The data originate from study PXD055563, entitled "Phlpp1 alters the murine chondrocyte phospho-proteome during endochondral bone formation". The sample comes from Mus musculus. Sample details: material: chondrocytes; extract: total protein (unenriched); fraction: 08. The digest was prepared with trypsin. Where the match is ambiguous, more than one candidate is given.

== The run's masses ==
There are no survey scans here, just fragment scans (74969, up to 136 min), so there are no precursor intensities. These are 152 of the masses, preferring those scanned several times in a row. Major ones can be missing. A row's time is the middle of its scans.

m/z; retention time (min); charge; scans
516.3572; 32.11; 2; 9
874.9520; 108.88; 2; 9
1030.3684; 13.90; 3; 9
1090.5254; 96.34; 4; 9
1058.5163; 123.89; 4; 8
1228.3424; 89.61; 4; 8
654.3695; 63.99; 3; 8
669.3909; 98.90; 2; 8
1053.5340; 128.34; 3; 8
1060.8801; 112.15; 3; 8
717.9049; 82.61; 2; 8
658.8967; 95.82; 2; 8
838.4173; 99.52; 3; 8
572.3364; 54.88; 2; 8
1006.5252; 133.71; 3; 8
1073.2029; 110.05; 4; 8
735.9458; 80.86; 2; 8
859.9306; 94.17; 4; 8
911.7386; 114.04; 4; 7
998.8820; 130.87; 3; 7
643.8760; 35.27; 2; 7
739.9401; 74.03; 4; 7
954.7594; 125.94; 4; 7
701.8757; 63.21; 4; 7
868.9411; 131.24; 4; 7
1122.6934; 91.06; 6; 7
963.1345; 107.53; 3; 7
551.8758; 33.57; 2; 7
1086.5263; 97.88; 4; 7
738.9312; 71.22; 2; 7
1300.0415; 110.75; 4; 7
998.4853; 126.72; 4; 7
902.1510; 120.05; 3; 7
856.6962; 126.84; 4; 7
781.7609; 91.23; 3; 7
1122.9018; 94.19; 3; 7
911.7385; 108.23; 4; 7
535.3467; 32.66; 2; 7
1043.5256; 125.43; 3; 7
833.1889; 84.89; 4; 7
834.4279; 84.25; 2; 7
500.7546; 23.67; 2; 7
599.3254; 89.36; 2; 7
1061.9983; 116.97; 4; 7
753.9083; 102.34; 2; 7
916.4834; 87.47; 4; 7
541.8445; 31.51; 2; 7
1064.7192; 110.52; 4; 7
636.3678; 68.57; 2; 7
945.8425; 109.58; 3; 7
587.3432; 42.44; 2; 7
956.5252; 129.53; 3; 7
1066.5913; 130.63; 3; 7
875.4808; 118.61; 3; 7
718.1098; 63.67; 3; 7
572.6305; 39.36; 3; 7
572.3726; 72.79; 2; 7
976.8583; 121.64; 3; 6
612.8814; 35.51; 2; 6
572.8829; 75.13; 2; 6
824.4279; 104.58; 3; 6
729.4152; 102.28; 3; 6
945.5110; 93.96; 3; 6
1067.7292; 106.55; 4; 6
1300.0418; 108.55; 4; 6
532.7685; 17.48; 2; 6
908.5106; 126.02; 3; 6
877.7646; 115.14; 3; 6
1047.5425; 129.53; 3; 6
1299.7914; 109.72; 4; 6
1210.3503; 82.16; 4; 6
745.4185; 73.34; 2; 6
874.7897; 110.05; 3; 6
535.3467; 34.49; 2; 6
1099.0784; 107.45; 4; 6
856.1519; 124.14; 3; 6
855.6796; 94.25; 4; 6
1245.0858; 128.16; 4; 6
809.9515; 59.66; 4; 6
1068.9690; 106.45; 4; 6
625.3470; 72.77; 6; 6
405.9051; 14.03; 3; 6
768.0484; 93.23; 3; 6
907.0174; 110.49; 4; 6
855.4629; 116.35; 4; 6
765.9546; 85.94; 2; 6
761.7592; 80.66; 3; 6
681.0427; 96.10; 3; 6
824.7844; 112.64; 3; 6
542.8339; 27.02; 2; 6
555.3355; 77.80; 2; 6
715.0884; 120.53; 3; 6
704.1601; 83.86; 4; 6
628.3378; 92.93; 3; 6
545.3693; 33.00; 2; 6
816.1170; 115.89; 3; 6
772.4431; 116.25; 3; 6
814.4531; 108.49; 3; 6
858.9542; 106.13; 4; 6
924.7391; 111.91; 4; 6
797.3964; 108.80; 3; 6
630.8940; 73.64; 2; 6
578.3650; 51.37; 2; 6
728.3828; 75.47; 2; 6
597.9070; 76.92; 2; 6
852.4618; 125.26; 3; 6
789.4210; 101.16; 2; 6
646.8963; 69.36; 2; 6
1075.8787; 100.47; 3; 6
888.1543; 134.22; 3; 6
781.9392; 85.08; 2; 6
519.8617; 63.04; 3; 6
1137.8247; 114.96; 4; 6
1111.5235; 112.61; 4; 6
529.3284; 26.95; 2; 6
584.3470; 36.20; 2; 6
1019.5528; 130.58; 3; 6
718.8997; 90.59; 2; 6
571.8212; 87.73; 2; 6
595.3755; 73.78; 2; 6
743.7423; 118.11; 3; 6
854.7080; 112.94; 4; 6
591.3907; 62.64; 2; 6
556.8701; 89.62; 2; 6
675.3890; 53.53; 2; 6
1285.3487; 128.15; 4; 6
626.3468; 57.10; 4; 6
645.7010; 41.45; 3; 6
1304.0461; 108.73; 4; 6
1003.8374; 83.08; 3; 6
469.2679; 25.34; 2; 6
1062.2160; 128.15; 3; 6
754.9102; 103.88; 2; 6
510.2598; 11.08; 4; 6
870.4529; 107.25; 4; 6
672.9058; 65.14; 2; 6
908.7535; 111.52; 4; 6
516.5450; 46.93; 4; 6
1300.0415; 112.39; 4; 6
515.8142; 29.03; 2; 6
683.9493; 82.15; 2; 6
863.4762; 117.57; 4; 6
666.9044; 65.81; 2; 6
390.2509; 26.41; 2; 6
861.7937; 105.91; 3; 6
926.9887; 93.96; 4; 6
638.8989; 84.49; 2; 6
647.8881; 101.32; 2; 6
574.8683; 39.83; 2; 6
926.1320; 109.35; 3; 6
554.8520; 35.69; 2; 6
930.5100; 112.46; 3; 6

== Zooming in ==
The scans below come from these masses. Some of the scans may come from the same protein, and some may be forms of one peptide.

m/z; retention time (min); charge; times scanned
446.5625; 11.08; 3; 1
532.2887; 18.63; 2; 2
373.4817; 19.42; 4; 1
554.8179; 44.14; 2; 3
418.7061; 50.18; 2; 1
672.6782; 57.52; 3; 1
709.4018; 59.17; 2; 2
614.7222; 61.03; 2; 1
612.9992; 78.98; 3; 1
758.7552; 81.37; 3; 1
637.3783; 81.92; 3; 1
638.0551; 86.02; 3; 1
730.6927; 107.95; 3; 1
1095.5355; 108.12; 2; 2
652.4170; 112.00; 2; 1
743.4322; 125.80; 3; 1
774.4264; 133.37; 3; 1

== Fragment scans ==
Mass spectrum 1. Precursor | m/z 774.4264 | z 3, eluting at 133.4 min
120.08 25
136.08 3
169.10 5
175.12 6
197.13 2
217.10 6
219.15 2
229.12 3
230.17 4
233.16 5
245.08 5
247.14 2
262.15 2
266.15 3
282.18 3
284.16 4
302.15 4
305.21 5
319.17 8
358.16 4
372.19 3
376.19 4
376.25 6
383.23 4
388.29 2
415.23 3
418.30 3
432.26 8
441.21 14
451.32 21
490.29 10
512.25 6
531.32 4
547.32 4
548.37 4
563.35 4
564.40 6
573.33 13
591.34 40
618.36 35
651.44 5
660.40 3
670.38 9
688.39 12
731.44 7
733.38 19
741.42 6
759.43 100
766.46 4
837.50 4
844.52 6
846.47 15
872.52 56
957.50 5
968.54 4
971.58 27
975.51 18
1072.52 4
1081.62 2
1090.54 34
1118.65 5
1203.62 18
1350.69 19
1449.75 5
Peak assignments:
175.12,y1
262.15,y2
319.17,y3
432.26,y4
531.32,y5
618.36,y6
733.38,y7
846.47,y8
975.51,y9
1090.54,y10
1203.62,y11
1350.69,y12
1449.75,y13
376.25,b1
490.29,b2
591.34,b3
688.39,b4
759.43,b5
872.52,b6
971.58,b7
1118.65,b8
302.15,y3-NH3
415.23,y4-NH3
957.50,y9-H2O
1072.52,y10-H2O
573.33,b3-H2O
670.38,b4-H2O
741.42,b5-H2O
563.35,a3
660.40,a4
731.44,a5
844.52,a6
169.10,internal PA
219.15,internal VF-CO
229.12,internal LD
245.08,internal DE
247.14,internal VF
282.18,internal PAL
358.16,internal LDE
376.19,internal FLD
383.23,internal TPAL
120.08,immonium F
305.21,cleaved tag
Call: [TMTpro]-ANTPALVFLDEIDSVLGSR 0.99

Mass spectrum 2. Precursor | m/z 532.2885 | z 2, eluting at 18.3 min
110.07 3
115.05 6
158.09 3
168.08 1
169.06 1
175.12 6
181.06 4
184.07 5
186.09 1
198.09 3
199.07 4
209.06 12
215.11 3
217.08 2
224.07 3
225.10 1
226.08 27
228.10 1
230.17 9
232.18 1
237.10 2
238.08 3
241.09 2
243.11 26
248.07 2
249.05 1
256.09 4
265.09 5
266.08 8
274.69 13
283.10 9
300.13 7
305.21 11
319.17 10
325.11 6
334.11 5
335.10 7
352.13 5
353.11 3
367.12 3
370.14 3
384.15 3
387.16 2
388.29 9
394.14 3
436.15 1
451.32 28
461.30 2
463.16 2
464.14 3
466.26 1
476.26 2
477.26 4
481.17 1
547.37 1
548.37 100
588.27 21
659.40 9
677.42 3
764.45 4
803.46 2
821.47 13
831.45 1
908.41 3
Peak assignments:
451.32,y1
548.37,y2
677.42,y3
764.45,y4
821.47,y5
243.11,b2
300.13,b3
387.16,b4
659.40,y3-H2O
803.46,y5-H2O
466.26,y6-H2O^2
225.10,b2-H2O
226.08,b2-NH3
283.10,b3-NH3
370.14,b4-NH3
215.11,a2
158.09,internal QG-CO
186.09,internal QG
199.07,internal SE-H2O
217.08,internal SE
305.21,cleaved tag
Call: NQGSEPK[TMTpro] 0.99

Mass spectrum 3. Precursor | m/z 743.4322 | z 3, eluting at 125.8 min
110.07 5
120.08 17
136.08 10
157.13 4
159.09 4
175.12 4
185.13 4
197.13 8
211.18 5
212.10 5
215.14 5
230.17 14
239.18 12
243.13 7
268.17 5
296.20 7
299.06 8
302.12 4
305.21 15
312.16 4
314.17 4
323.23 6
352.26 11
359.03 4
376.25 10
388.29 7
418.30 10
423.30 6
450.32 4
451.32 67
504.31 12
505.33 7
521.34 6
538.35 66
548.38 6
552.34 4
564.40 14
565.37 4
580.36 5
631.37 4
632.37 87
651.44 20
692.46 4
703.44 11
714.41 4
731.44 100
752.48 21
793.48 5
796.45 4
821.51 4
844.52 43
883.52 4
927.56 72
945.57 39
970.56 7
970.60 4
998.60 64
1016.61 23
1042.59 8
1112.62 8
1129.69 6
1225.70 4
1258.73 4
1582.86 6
Peak assignments:
451.32,y1
538.35,y2
651.44,y3
752.48,y4
883.52,y5
970.56,y6
376.25,b1
504.31,b2
632.37,b3
731.44,b4
844.52,b5
945.57,b6
1016.61,b7
1129.69,b8
1258.73,b9
714.41,b4-NH3
927.56,b6-H2O
998.60,b7-H2O
703.44,a4
157.13,internal AL-CO
185.13,internal AL
197.13,internal LT-H2O
215.14,internal LT
243.13,internal LE
314.17,internal ALE
305.21,cleaved tag
Call: [TMTpro]-AQQVLTALESMTLSK[TMTpro] 0.99

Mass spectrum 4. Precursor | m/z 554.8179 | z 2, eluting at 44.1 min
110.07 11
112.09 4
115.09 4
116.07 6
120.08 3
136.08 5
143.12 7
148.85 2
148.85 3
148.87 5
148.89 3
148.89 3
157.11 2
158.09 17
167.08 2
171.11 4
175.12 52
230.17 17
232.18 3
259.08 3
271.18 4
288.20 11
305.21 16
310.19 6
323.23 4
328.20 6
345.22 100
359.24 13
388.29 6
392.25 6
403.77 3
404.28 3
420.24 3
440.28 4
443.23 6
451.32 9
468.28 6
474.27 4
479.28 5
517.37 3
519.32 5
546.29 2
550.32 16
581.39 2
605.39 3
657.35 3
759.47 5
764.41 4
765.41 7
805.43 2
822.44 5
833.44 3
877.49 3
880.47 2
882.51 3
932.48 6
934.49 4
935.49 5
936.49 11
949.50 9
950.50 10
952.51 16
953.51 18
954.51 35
Peak assignments:
175.12,y1
288.20,y2
345.22,y3
392.25,b1
479.28,b2
550.32,b3
764.41,b5
157.11,y1-H2O
158.09,y1-NH3
271.18,y2-NH3
328.20,y3-NH3
443.23,y4-NH3
143.12,internal AV-CO
171.11,internal AV
112.09,immonium R-NH3
305.21,cleaved tag
Call: [TMTpro]-SSAVDGLR 0.99

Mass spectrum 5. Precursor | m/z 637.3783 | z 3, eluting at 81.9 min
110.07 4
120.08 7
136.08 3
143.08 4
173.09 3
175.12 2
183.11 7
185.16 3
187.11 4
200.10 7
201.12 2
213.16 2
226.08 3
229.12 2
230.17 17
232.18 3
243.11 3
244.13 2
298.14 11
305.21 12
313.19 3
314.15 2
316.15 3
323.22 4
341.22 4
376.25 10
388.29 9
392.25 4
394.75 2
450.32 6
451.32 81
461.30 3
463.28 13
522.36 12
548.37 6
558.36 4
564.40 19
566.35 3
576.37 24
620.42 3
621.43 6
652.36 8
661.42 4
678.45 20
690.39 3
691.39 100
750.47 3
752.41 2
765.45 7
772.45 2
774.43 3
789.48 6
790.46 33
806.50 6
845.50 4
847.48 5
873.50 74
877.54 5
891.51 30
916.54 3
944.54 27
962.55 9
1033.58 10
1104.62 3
Peak assignments:
451.32,y1
564.40,y2
678.45,y3
806.50,y4
877.54,y5
376.25,b1
463.28,b2
576.37,b3
691.39,b4
790.46,b5
891.51,b6
962.55,b7
1033.58,b8
1104.62,b9
661.42,y3-NH3
789.48,y4-NH3
558.36,b3-H2O
772.45,b5-H2O
873.50,b6-H2O
944.54,b7-H2O
548.37,a3
143.08,internal AA
173.09,internal TA
183.11,internal SI-H2O
200.10,internal AQ
201.12,internal SI
229.12,internal ID
243.11,internal QN
244.13,internal TAA
298.14,internal SID-H2O
314.15,internal AQN
316.15,internal SID
305.21,cleaved tag
Call: [TMTpro]-ASIDVTAAAQNIK[TMTpro] 0.99

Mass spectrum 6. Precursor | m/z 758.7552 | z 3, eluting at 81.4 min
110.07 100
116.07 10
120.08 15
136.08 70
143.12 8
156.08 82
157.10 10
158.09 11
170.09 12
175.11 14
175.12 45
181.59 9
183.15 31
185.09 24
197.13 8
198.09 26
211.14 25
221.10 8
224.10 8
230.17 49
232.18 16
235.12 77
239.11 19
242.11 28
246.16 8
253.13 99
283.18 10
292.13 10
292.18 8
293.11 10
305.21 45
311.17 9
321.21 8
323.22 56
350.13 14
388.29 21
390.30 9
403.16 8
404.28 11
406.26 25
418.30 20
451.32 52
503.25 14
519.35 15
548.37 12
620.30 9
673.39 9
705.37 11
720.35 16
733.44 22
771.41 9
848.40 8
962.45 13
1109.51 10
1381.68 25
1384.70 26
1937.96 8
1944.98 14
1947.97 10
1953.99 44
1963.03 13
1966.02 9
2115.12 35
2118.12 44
Peak assignments:
175.12,y1
246.16,y2
720.35,y7
848.40,y8
962.45,y9
1109.51,y10
771.41,y11^2
406.26,b1
519.35,b2
733.44,b4
158.09,y1-NH3
120.08,immonium F
305.21,cleaved tag
Call: [TMTpro]-TLVDK[TMTpro]FNQGMANTAR 0.90

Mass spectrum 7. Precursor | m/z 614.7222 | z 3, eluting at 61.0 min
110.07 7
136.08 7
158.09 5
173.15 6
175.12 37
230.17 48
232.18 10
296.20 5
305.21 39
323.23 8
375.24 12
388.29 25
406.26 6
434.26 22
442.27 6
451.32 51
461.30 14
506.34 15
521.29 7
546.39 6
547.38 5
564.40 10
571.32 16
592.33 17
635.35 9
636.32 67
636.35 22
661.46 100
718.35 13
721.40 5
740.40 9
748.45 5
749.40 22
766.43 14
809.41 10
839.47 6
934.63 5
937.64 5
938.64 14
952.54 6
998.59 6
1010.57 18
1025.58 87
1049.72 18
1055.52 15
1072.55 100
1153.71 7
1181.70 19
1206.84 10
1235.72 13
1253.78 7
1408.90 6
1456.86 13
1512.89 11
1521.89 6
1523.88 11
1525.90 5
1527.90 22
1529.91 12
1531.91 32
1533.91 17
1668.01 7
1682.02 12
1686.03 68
Peak assignments:
451.32,y1
564.40,y2
661.46,y3
547.38,y4^2
1206.84,y5
1408.90,y7
434.26,b1
521.29,b2
636.32,b3
749.40,b4
1181.70,b5
546.39,y2-H2O
406.26,a1
721.40,a4
1153.71,a5
748.45,internal SDIK[TMTpro]
305.21,cleaved tag
Call: [TMTpro]-ESDIK[TMTpro]PLK[TMTpro] 0.99

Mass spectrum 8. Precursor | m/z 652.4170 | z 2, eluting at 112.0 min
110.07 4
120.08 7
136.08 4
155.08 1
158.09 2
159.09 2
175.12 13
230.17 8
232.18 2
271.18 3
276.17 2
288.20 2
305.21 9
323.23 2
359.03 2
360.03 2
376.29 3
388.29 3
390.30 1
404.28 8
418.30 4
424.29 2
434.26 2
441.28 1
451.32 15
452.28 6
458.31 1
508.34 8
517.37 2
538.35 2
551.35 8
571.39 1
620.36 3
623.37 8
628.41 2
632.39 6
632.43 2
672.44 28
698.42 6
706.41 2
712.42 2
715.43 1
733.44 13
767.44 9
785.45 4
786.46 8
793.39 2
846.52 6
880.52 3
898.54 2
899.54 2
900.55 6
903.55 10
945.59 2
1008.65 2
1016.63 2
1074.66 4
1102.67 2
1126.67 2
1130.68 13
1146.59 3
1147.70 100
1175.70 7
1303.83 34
Peak assignments:
175.12,y1
288.20,y2
458.31,y4
571.39,y5
672.44,y6
900.55,y8
404.28,b1
517.37,b2
632.39,b3
733.44,b4
846.52,b5
903.55,b6
1016.63,b7
158.09,y1-NH3
271.18,y2-NH3
441.28,y4-NH3
715.43,b4-H2O
376.29,a1
1303.83,precursor
305.21,cleaved tag
Call: [TMTpro]-VLDTLGLLR 0.99

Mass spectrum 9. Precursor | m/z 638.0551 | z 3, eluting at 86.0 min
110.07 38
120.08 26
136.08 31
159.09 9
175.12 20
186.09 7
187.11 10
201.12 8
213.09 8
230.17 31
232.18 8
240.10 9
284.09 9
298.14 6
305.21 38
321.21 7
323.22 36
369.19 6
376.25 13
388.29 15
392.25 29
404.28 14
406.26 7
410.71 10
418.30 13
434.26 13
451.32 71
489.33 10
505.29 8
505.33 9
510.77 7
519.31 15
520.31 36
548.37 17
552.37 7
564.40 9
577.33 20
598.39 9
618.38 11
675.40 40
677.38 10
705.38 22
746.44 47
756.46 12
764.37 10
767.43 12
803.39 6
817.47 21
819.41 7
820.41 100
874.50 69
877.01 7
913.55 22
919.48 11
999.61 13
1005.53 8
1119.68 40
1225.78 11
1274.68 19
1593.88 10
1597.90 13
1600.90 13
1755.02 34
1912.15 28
Peak assignments:
175.12,y1
913.55,y8
999.61,b3
1225.78,b5
369.19,y3-NH3
1912.15,precursor
120.08,immonium F
305.21,cleaved tag
Call: [TMTpro]-K[TMTpro]FDILVTTPNR 0.65 / [TMTpro]-SLSERVRESLK[TMTpro] 0.05
Different peptides fit this precursor.

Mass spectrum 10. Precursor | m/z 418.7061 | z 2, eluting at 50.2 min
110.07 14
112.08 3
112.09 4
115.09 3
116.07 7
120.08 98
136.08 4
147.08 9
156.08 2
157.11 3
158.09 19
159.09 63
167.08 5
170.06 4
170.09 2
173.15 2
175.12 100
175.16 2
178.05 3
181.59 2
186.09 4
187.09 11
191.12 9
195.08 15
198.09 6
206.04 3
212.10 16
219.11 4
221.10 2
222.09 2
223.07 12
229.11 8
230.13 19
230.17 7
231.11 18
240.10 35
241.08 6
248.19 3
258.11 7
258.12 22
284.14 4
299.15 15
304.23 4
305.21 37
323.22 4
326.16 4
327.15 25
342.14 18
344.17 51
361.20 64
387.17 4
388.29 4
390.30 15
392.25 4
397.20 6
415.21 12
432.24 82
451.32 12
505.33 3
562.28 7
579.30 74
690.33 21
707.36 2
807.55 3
Peak assignments: none made
Call: no peptide assigned

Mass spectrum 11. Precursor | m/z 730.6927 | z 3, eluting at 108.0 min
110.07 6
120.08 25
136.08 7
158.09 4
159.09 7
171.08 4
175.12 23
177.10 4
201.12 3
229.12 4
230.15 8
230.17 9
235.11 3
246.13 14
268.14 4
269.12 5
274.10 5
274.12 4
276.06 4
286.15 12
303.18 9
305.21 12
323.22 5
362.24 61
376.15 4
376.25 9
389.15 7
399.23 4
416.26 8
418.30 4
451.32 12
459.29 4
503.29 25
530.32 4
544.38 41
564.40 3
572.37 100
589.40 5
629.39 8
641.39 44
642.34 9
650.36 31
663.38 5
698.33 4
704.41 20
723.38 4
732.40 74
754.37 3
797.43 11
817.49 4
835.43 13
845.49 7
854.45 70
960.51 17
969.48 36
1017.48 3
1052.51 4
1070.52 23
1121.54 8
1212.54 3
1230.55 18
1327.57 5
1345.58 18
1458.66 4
Peak assignments:
175.12,y1
303.18,y2
416.26,y3
503.29,y4
650.36,y5
797.43,y6
854.45,y7
969.48,y8
1070.52,y9
1230.55,y10
1345.58,y11
1458.66,y12
362.24,b1
459.29,b2
572.37,b3
732.40,b4
845.49,b5
960.51,b6
158.09,y1-NH3
286.15,y2-NH3
399.23,y3-NH3
1052.51,y9-H2O
1212.54,y10-H2O
1327.57,y11-H2O
544.38,a3
704.41,a4
817.49,a5
201.12,internal SL
229.12,internal ID
235.11,internal FS
246.13,internal LC[Carbamidomethyl]-CO
274.10,internal TDG
274.12,internal LC[Carbamidomethyl]
276.06,internal DC[Carbamidomethyl]
389.15,internal C[Carbamidomethyl]ID
120.08,immonium F
305.21,cleaved tag
Call: [TMTpro]-GPLC[Carbamidomethyl]IDC[Carbamidomethyl]TDGFFSLQR 0.99

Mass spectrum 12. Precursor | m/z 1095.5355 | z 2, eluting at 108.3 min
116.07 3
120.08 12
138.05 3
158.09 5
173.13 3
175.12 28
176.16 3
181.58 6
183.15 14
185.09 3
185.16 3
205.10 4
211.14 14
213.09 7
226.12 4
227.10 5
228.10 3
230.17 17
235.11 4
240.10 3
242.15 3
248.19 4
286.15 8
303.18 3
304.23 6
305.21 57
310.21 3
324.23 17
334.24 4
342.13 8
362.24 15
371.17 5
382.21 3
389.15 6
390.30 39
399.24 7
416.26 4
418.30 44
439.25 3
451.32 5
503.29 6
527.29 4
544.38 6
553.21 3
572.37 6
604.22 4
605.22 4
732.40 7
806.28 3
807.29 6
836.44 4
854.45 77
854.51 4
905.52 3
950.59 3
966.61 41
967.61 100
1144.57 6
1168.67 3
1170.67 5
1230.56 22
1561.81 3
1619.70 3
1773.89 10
Same neutral mass as scan 11, in a different charge state and at about the same time. Shared peaks include that scan's b3, b4, y1, y2, y3, y4, y7 and y10.
Peak assignments:
175.12,y1
303.18,y2
416.26,y3
503.29,y4
854.45,y7
1230.56,y10
362.24,b1
572.37,b3
732.40,b4
158.09,y1-NH3
286.15,y2-NH3
399.24,y3-NH3
836.44,y7-H2O
334.24,a1
544.38,a3
371.17,internal PLC[Carbamidomethyl]
389.15,internal C[Carbamidomethyl]ID
120.08,immonium F
305.21,cleaved tag
Call: [TMTpro]-GPLC[Carbamidomethyl]IDC[Carbamidomethyl]TDGFFSLQR 0.99

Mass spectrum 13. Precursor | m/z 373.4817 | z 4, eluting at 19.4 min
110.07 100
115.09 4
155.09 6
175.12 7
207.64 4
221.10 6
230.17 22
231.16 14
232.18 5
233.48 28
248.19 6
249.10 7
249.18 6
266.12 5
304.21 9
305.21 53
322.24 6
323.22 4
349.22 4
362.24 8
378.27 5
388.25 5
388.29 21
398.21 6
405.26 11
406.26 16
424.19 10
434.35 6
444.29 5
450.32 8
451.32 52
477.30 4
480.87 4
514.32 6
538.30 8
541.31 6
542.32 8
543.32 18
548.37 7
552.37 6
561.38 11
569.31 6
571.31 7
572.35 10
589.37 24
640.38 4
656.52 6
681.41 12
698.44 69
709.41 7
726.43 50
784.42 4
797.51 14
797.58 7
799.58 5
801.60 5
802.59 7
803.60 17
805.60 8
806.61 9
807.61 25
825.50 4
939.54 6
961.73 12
Peak assignments:
451.32,y1
552.37,y2
231.16,b1^2
589.37,b2
726.43,b3
825.50,b4
939.54,b5
572.35,b2-NH3
709.41,b3-NH3
561.38,a2
698.44,a3
797.51,a4
266.12,internal QH
110.07,immonium H
305.21,cleaved tag
Call: [TMTpro]-RQHVNTK[TMTpro] 0.99

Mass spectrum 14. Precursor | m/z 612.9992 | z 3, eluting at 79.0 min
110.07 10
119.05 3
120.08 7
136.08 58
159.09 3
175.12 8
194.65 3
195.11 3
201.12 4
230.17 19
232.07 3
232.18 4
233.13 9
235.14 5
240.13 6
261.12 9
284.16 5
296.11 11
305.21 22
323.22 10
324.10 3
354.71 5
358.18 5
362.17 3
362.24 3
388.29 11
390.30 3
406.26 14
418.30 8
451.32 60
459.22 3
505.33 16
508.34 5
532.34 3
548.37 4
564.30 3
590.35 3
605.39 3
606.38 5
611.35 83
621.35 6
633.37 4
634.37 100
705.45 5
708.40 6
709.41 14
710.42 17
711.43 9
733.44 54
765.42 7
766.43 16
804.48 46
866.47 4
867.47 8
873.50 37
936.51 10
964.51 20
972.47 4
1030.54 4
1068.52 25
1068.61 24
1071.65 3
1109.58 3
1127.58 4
Peak assignments:
451.32,y1
611.35,y2
710.42,y3
406.26,b1
505.33,b2
634.37,b3
733.44,b4
804.48,b5
964.51,b6
1127.58,b7
606.38,a3
705.45,a4
936.51,a6
232.07,internal AC[Carbamidomethyl]
296.11,internal C[Carbamidomethyl]Y-CO
324.10,internal C[Carbamidomethyl]Y
136.08,immonium Y
305.21,cleaved tag
Call: [TMTpro]-TVEVAC[Carbamidomethyl]YVC[Carbamidomethyl]K[TMTpro] 0.99

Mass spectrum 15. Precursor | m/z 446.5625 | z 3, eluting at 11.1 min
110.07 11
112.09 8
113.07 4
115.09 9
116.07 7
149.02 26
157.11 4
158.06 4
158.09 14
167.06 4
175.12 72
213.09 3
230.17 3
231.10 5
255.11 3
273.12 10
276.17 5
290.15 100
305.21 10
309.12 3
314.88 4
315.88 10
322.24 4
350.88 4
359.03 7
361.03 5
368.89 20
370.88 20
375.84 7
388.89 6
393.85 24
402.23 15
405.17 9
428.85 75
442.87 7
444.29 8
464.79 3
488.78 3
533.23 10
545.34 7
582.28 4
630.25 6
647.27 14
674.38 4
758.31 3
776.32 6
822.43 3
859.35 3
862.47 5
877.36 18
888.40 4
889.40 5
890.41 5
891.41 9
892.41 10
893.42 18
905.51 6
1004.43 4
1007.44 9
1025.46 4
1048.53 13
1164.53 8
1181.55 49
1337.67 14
Peak assignments:
175.12,y1
290.15,y2
405.17,y3
533.23,y5
647.27,y6
776.32,y7
877.36,y8
862.47,b5
1048.53,b7
582.28,b8^2
157.11,y1-H2O
158.09,y1-NH3
273.12,y2-NH3
630.25,y6-NH3
758.31,y7-H2O
859.35,y8-H2O
545.34,b2-NH3
674.38,b3-NH3
1337.67,precursor
112.09,immonium R-NH3
305.21,cleaved tag
Call: [TMTpro]-RTENGADDR 0.99

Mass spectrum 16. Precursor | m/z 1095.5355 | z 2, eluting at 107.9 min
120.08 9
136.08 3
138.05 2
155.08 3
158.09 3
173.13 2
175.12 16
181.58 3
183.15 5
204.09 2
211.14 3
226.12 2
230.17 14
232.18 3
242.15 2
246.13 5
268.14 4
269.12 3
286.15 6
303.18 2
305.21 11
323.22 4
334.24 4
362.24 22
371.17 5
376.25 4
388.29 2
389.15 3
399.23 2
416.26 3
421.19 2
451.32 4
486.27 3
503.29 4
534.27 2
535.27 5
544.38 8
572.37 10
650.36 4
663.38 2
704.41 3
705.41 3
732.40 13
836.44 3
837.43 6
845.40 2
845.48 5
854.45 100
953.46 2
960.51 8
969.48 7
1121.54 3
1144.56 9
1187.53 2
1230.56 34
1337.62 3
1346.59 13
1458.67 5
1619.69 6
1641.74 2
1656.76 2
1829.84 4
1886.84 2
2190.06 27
The same precursor as scan 12 and at about the same time. Recurring here: that scan's b3, b4, y1, y2, y3, y4, y7 and y10.
Peak assignments:
175.12,y1
303.18,y2
416.26,y3
503.29,y4
650.36,y5
854.45,y7
969.48,y8
1230.56,y10
1458.67,y12
362.24,b1
572.37,b3
732.40,b4
845.48,b5
960.51,b6
158.09,y1-NH3
286.15,y2-NH3
399.23,y3-NH3
486.27,y4-NH3
836.44,y7-H2O
837.43,y7-NH3
334.24,a1
544.38,a3
704.41,a4
2190.06,precursor
183.15,internal PL-CO
211.14,internal PL
242.15,internal LQ
371.17,internal PLC[Carbamidomethyl]
389.15,internal C[Carbamidomethyl]ID
120.08,immonium F
305.21,cleaved tag
Call: [TMTpro]-GPLC[Carbamidomethyl]IDC[Carbamidomethyl]TDGFFSLQR 0.99

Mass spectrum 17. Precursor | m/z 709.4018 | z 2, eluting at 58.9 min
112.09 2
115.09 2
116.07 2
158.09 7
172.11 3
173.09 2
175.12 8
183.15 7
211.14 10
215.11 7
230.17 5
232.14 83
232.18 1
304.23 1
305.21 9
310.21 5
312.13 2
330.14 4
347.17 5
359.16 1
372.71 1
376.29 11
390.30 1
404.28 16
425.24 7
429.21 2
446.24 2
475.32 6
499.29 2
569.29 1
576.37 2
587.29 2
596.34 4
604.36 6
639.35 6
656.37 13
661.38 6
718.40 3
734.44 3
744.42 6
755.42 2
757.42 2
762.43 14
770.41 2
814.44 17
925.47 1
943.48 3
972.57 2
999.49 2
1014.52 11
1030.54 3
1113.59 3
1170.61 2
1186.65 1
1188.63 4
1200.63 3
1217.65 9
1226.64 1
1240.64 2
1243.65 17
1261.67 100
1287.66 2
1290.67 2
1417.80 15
Peak assignments:
175.12,y1
232.14,y2
347.17,y3
446.24,y4
656.37,y6
757.42,y7
814.44,y8
943.48,y9
1014.52,y10
404.28,b1
475.32,b2
604.36,b3
661.38,b4
762.43,b5
972.57,b7
158.09,y1-NH3
215.11,y2-NH3
330.14,y3-NH3
429.21,y4-NH3
639.35,y6-NH3
925.47,y9-H2O
744.42,b5-H2O
376.29,a1
576.37,a3
734.44,a5
1417.80,precursor
183.15,internal PL-CO
211.14,internal PL
310.21,internal PLV
359.16,internal AEGT
425.24,internal PLVD
112.09,immonium R-NH3
305.21,cleaved tag
Call: [TMTpro]-VAEGTPLVDGR 0.99

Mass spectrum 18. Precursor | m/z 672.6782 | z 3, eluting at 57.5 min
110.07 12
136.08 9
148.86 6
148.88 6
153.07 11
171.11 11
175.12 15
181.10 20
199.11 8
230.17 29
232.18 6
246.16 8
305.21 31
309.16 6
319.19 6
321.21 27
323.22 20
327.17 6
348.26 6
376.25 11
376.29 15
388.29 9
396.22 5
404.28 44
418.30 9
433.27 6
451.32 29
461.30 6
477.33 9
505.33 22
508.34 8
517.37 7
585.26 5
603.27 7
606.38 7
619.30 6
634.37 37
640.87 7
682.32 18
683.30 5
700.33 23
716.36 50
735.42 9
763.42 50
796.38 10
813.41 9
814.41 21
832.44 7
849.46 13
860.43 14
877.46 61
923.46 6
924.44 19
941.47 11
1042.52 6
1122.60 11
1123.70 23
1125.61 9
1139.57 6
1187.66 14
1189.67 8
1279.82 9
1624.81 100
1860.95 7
Peak assignments:
619.30,y5
716.36,y6
813.41,y7
941.47,y8
1042.52,y9
1139.57,y10
404.28,b1
505.33,b2
634.37,b3
763.42,b4
877.46,b5
796.38,y7-NH3
923.46,y8-H2O
924.44,y8-NH3
860.43,b5-NH3
376.29,a1
477.33,a2
606.38,a3
735.42,a4
849.46,a5
309.16,internal PTQ-H2O
327.17,internal PTQ
585.26,internal PSRED
682.32,internal PPSRED
305.21,cleaved tag
Call: [TMTpro]-VTEENPTQPPSREDL 0.99

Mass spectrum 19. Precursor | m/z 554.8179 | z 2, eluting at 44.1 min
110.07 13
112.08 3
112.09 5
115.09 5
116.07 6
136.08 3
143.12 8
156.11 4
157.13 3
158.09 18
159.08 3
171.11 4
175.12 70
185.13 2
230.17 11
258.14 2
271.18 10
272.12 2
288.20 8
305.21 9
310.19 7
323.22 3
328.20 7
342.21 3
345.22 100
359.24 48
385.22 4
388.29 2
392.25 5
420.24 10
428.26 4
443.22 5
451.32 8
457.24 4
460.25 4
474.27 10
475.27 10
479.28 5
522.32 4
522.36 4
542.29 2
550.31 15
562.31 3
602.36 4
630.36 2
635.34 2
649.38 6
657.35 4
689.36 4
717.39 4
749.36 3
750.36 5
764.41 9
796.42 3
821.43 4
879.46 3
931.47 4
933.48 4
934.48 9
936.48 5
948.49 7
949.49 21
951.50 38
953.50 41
The same precursor as scan 4 and at about the same time. Recurring here: scan 4's b1, b2, b3, b5, y1, y2 and y3.
Peak assignments:
175.12,y1
288.20,y2
345.22,y3
460.25,y4
630.36,y6
717.39,y7
392.25,b1
479.28,b2
550.31,b3
649.38,b4
764.41,b5
821.43,b6
158.09,y1-NH3
271.18,y2-NH3
328.20,y3-NH3
443.22,y4-NH3
542.29,y5-NH3
522.32,a3
143.12,internal AV-CO
159.08,internal SA
171.11,internal AV
258.14,internal SAV
272.12,internal VDG
112.09,immonium R-NH3
305.21,cleaved tag
Call: [TMTpro]-SSAVDGLR 0.99

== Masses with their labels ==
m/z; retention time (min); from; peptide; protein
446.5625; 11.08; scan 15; [TMTpro]-RTENGADDR; Ashwin (Q922M7)
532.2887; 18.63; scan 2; NQGSEPK[TMTpro]; Itga6
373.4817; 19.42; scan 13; [TMTpro]-RQHVNTK[TMTpro]; Itga6
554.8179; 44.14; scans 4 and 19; [TMTpro]-SSAVDGLR; Ashwin (Q922M7)
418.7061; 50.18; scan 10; no label; -
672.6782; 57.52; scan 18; [TMTpro]-VTEENPTQPPSREDL; Creld2
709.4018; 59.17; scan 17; [TMTpro]-VAEGTPLVDGR; Lbr
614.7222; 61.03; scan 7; [TMTpro]-ESDIK[TMTpro]PLK[TMTpro]; Lbr
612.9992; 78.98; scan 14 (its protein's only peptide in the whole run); [TMTpro]-TVEVAC[Carbamidomethyl]YVC[Carbamidomethyl]K[TMTpro]; Map2k4 (rests on one peptide)
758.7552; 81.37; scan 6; [TMTpro]-TLVDK[TMTpro]FNQGMANTAR; Creld2
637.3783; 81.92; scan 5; [TMTpro]-ASIDVTAAAQNIK[TMTpro]; Itga6
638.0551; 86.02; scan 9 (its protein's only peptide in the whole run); [TMTpro]-K[TMTpro]FDILVTTPNR (uncertain); Ddx52, if the peptide is right (rests on one peptide)
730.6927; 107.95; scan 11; [TMTpro]-GPLC[Carbamidomethyl]IDC[Carbamidomethyl]TDGFFSLQR; Creld2
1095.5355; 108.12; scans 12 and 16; [TMTpro]-GPLC[Carbamidomethyl]IDC[Carbamidomethyl]TDGFFSLQR; Creld2
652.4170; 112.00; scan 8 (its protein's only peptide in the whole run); [TMTpro]-VLDTLGLLR; Slc4a1ap (rests on one peptide)
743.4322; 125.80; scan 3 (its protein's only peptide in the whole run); [TMTpro]-AQQVLTALESMTLSK[TMTpro]; Epg5 (rests on one peptide)
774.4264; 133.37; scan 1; [TMTpro]-ANTPALVFLDEIDSVLGSR; Afg2b

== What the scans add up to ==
- Scans 2, 5 and 13: 3 peptides of Integrin alpha-6 (Itga6, Q61739). These scans cover residues 138-144, 541-547 and 977-989 of its 1091 residues.
- Scans 4, 15 and 19: 2 peptides of Ashwin (Q922M7). These scans cover residues 90-97 and 117-125 of its 232 residues.
- Scans 6, 11, 12, 16 and 18: 3 peptides of Protein disulfide isomerase Creld2 (Creld2, Q9CYA0). These scans cover residues 34-48, 172-187 and 336-350 of its 350 residues.
- Scans 7 and 17: 2 peptides of Delta(14)-sterol reductase LBR (Lbr, Q3U9G9). These scans cover residues 51-58 and 291-301 of its 626 residues.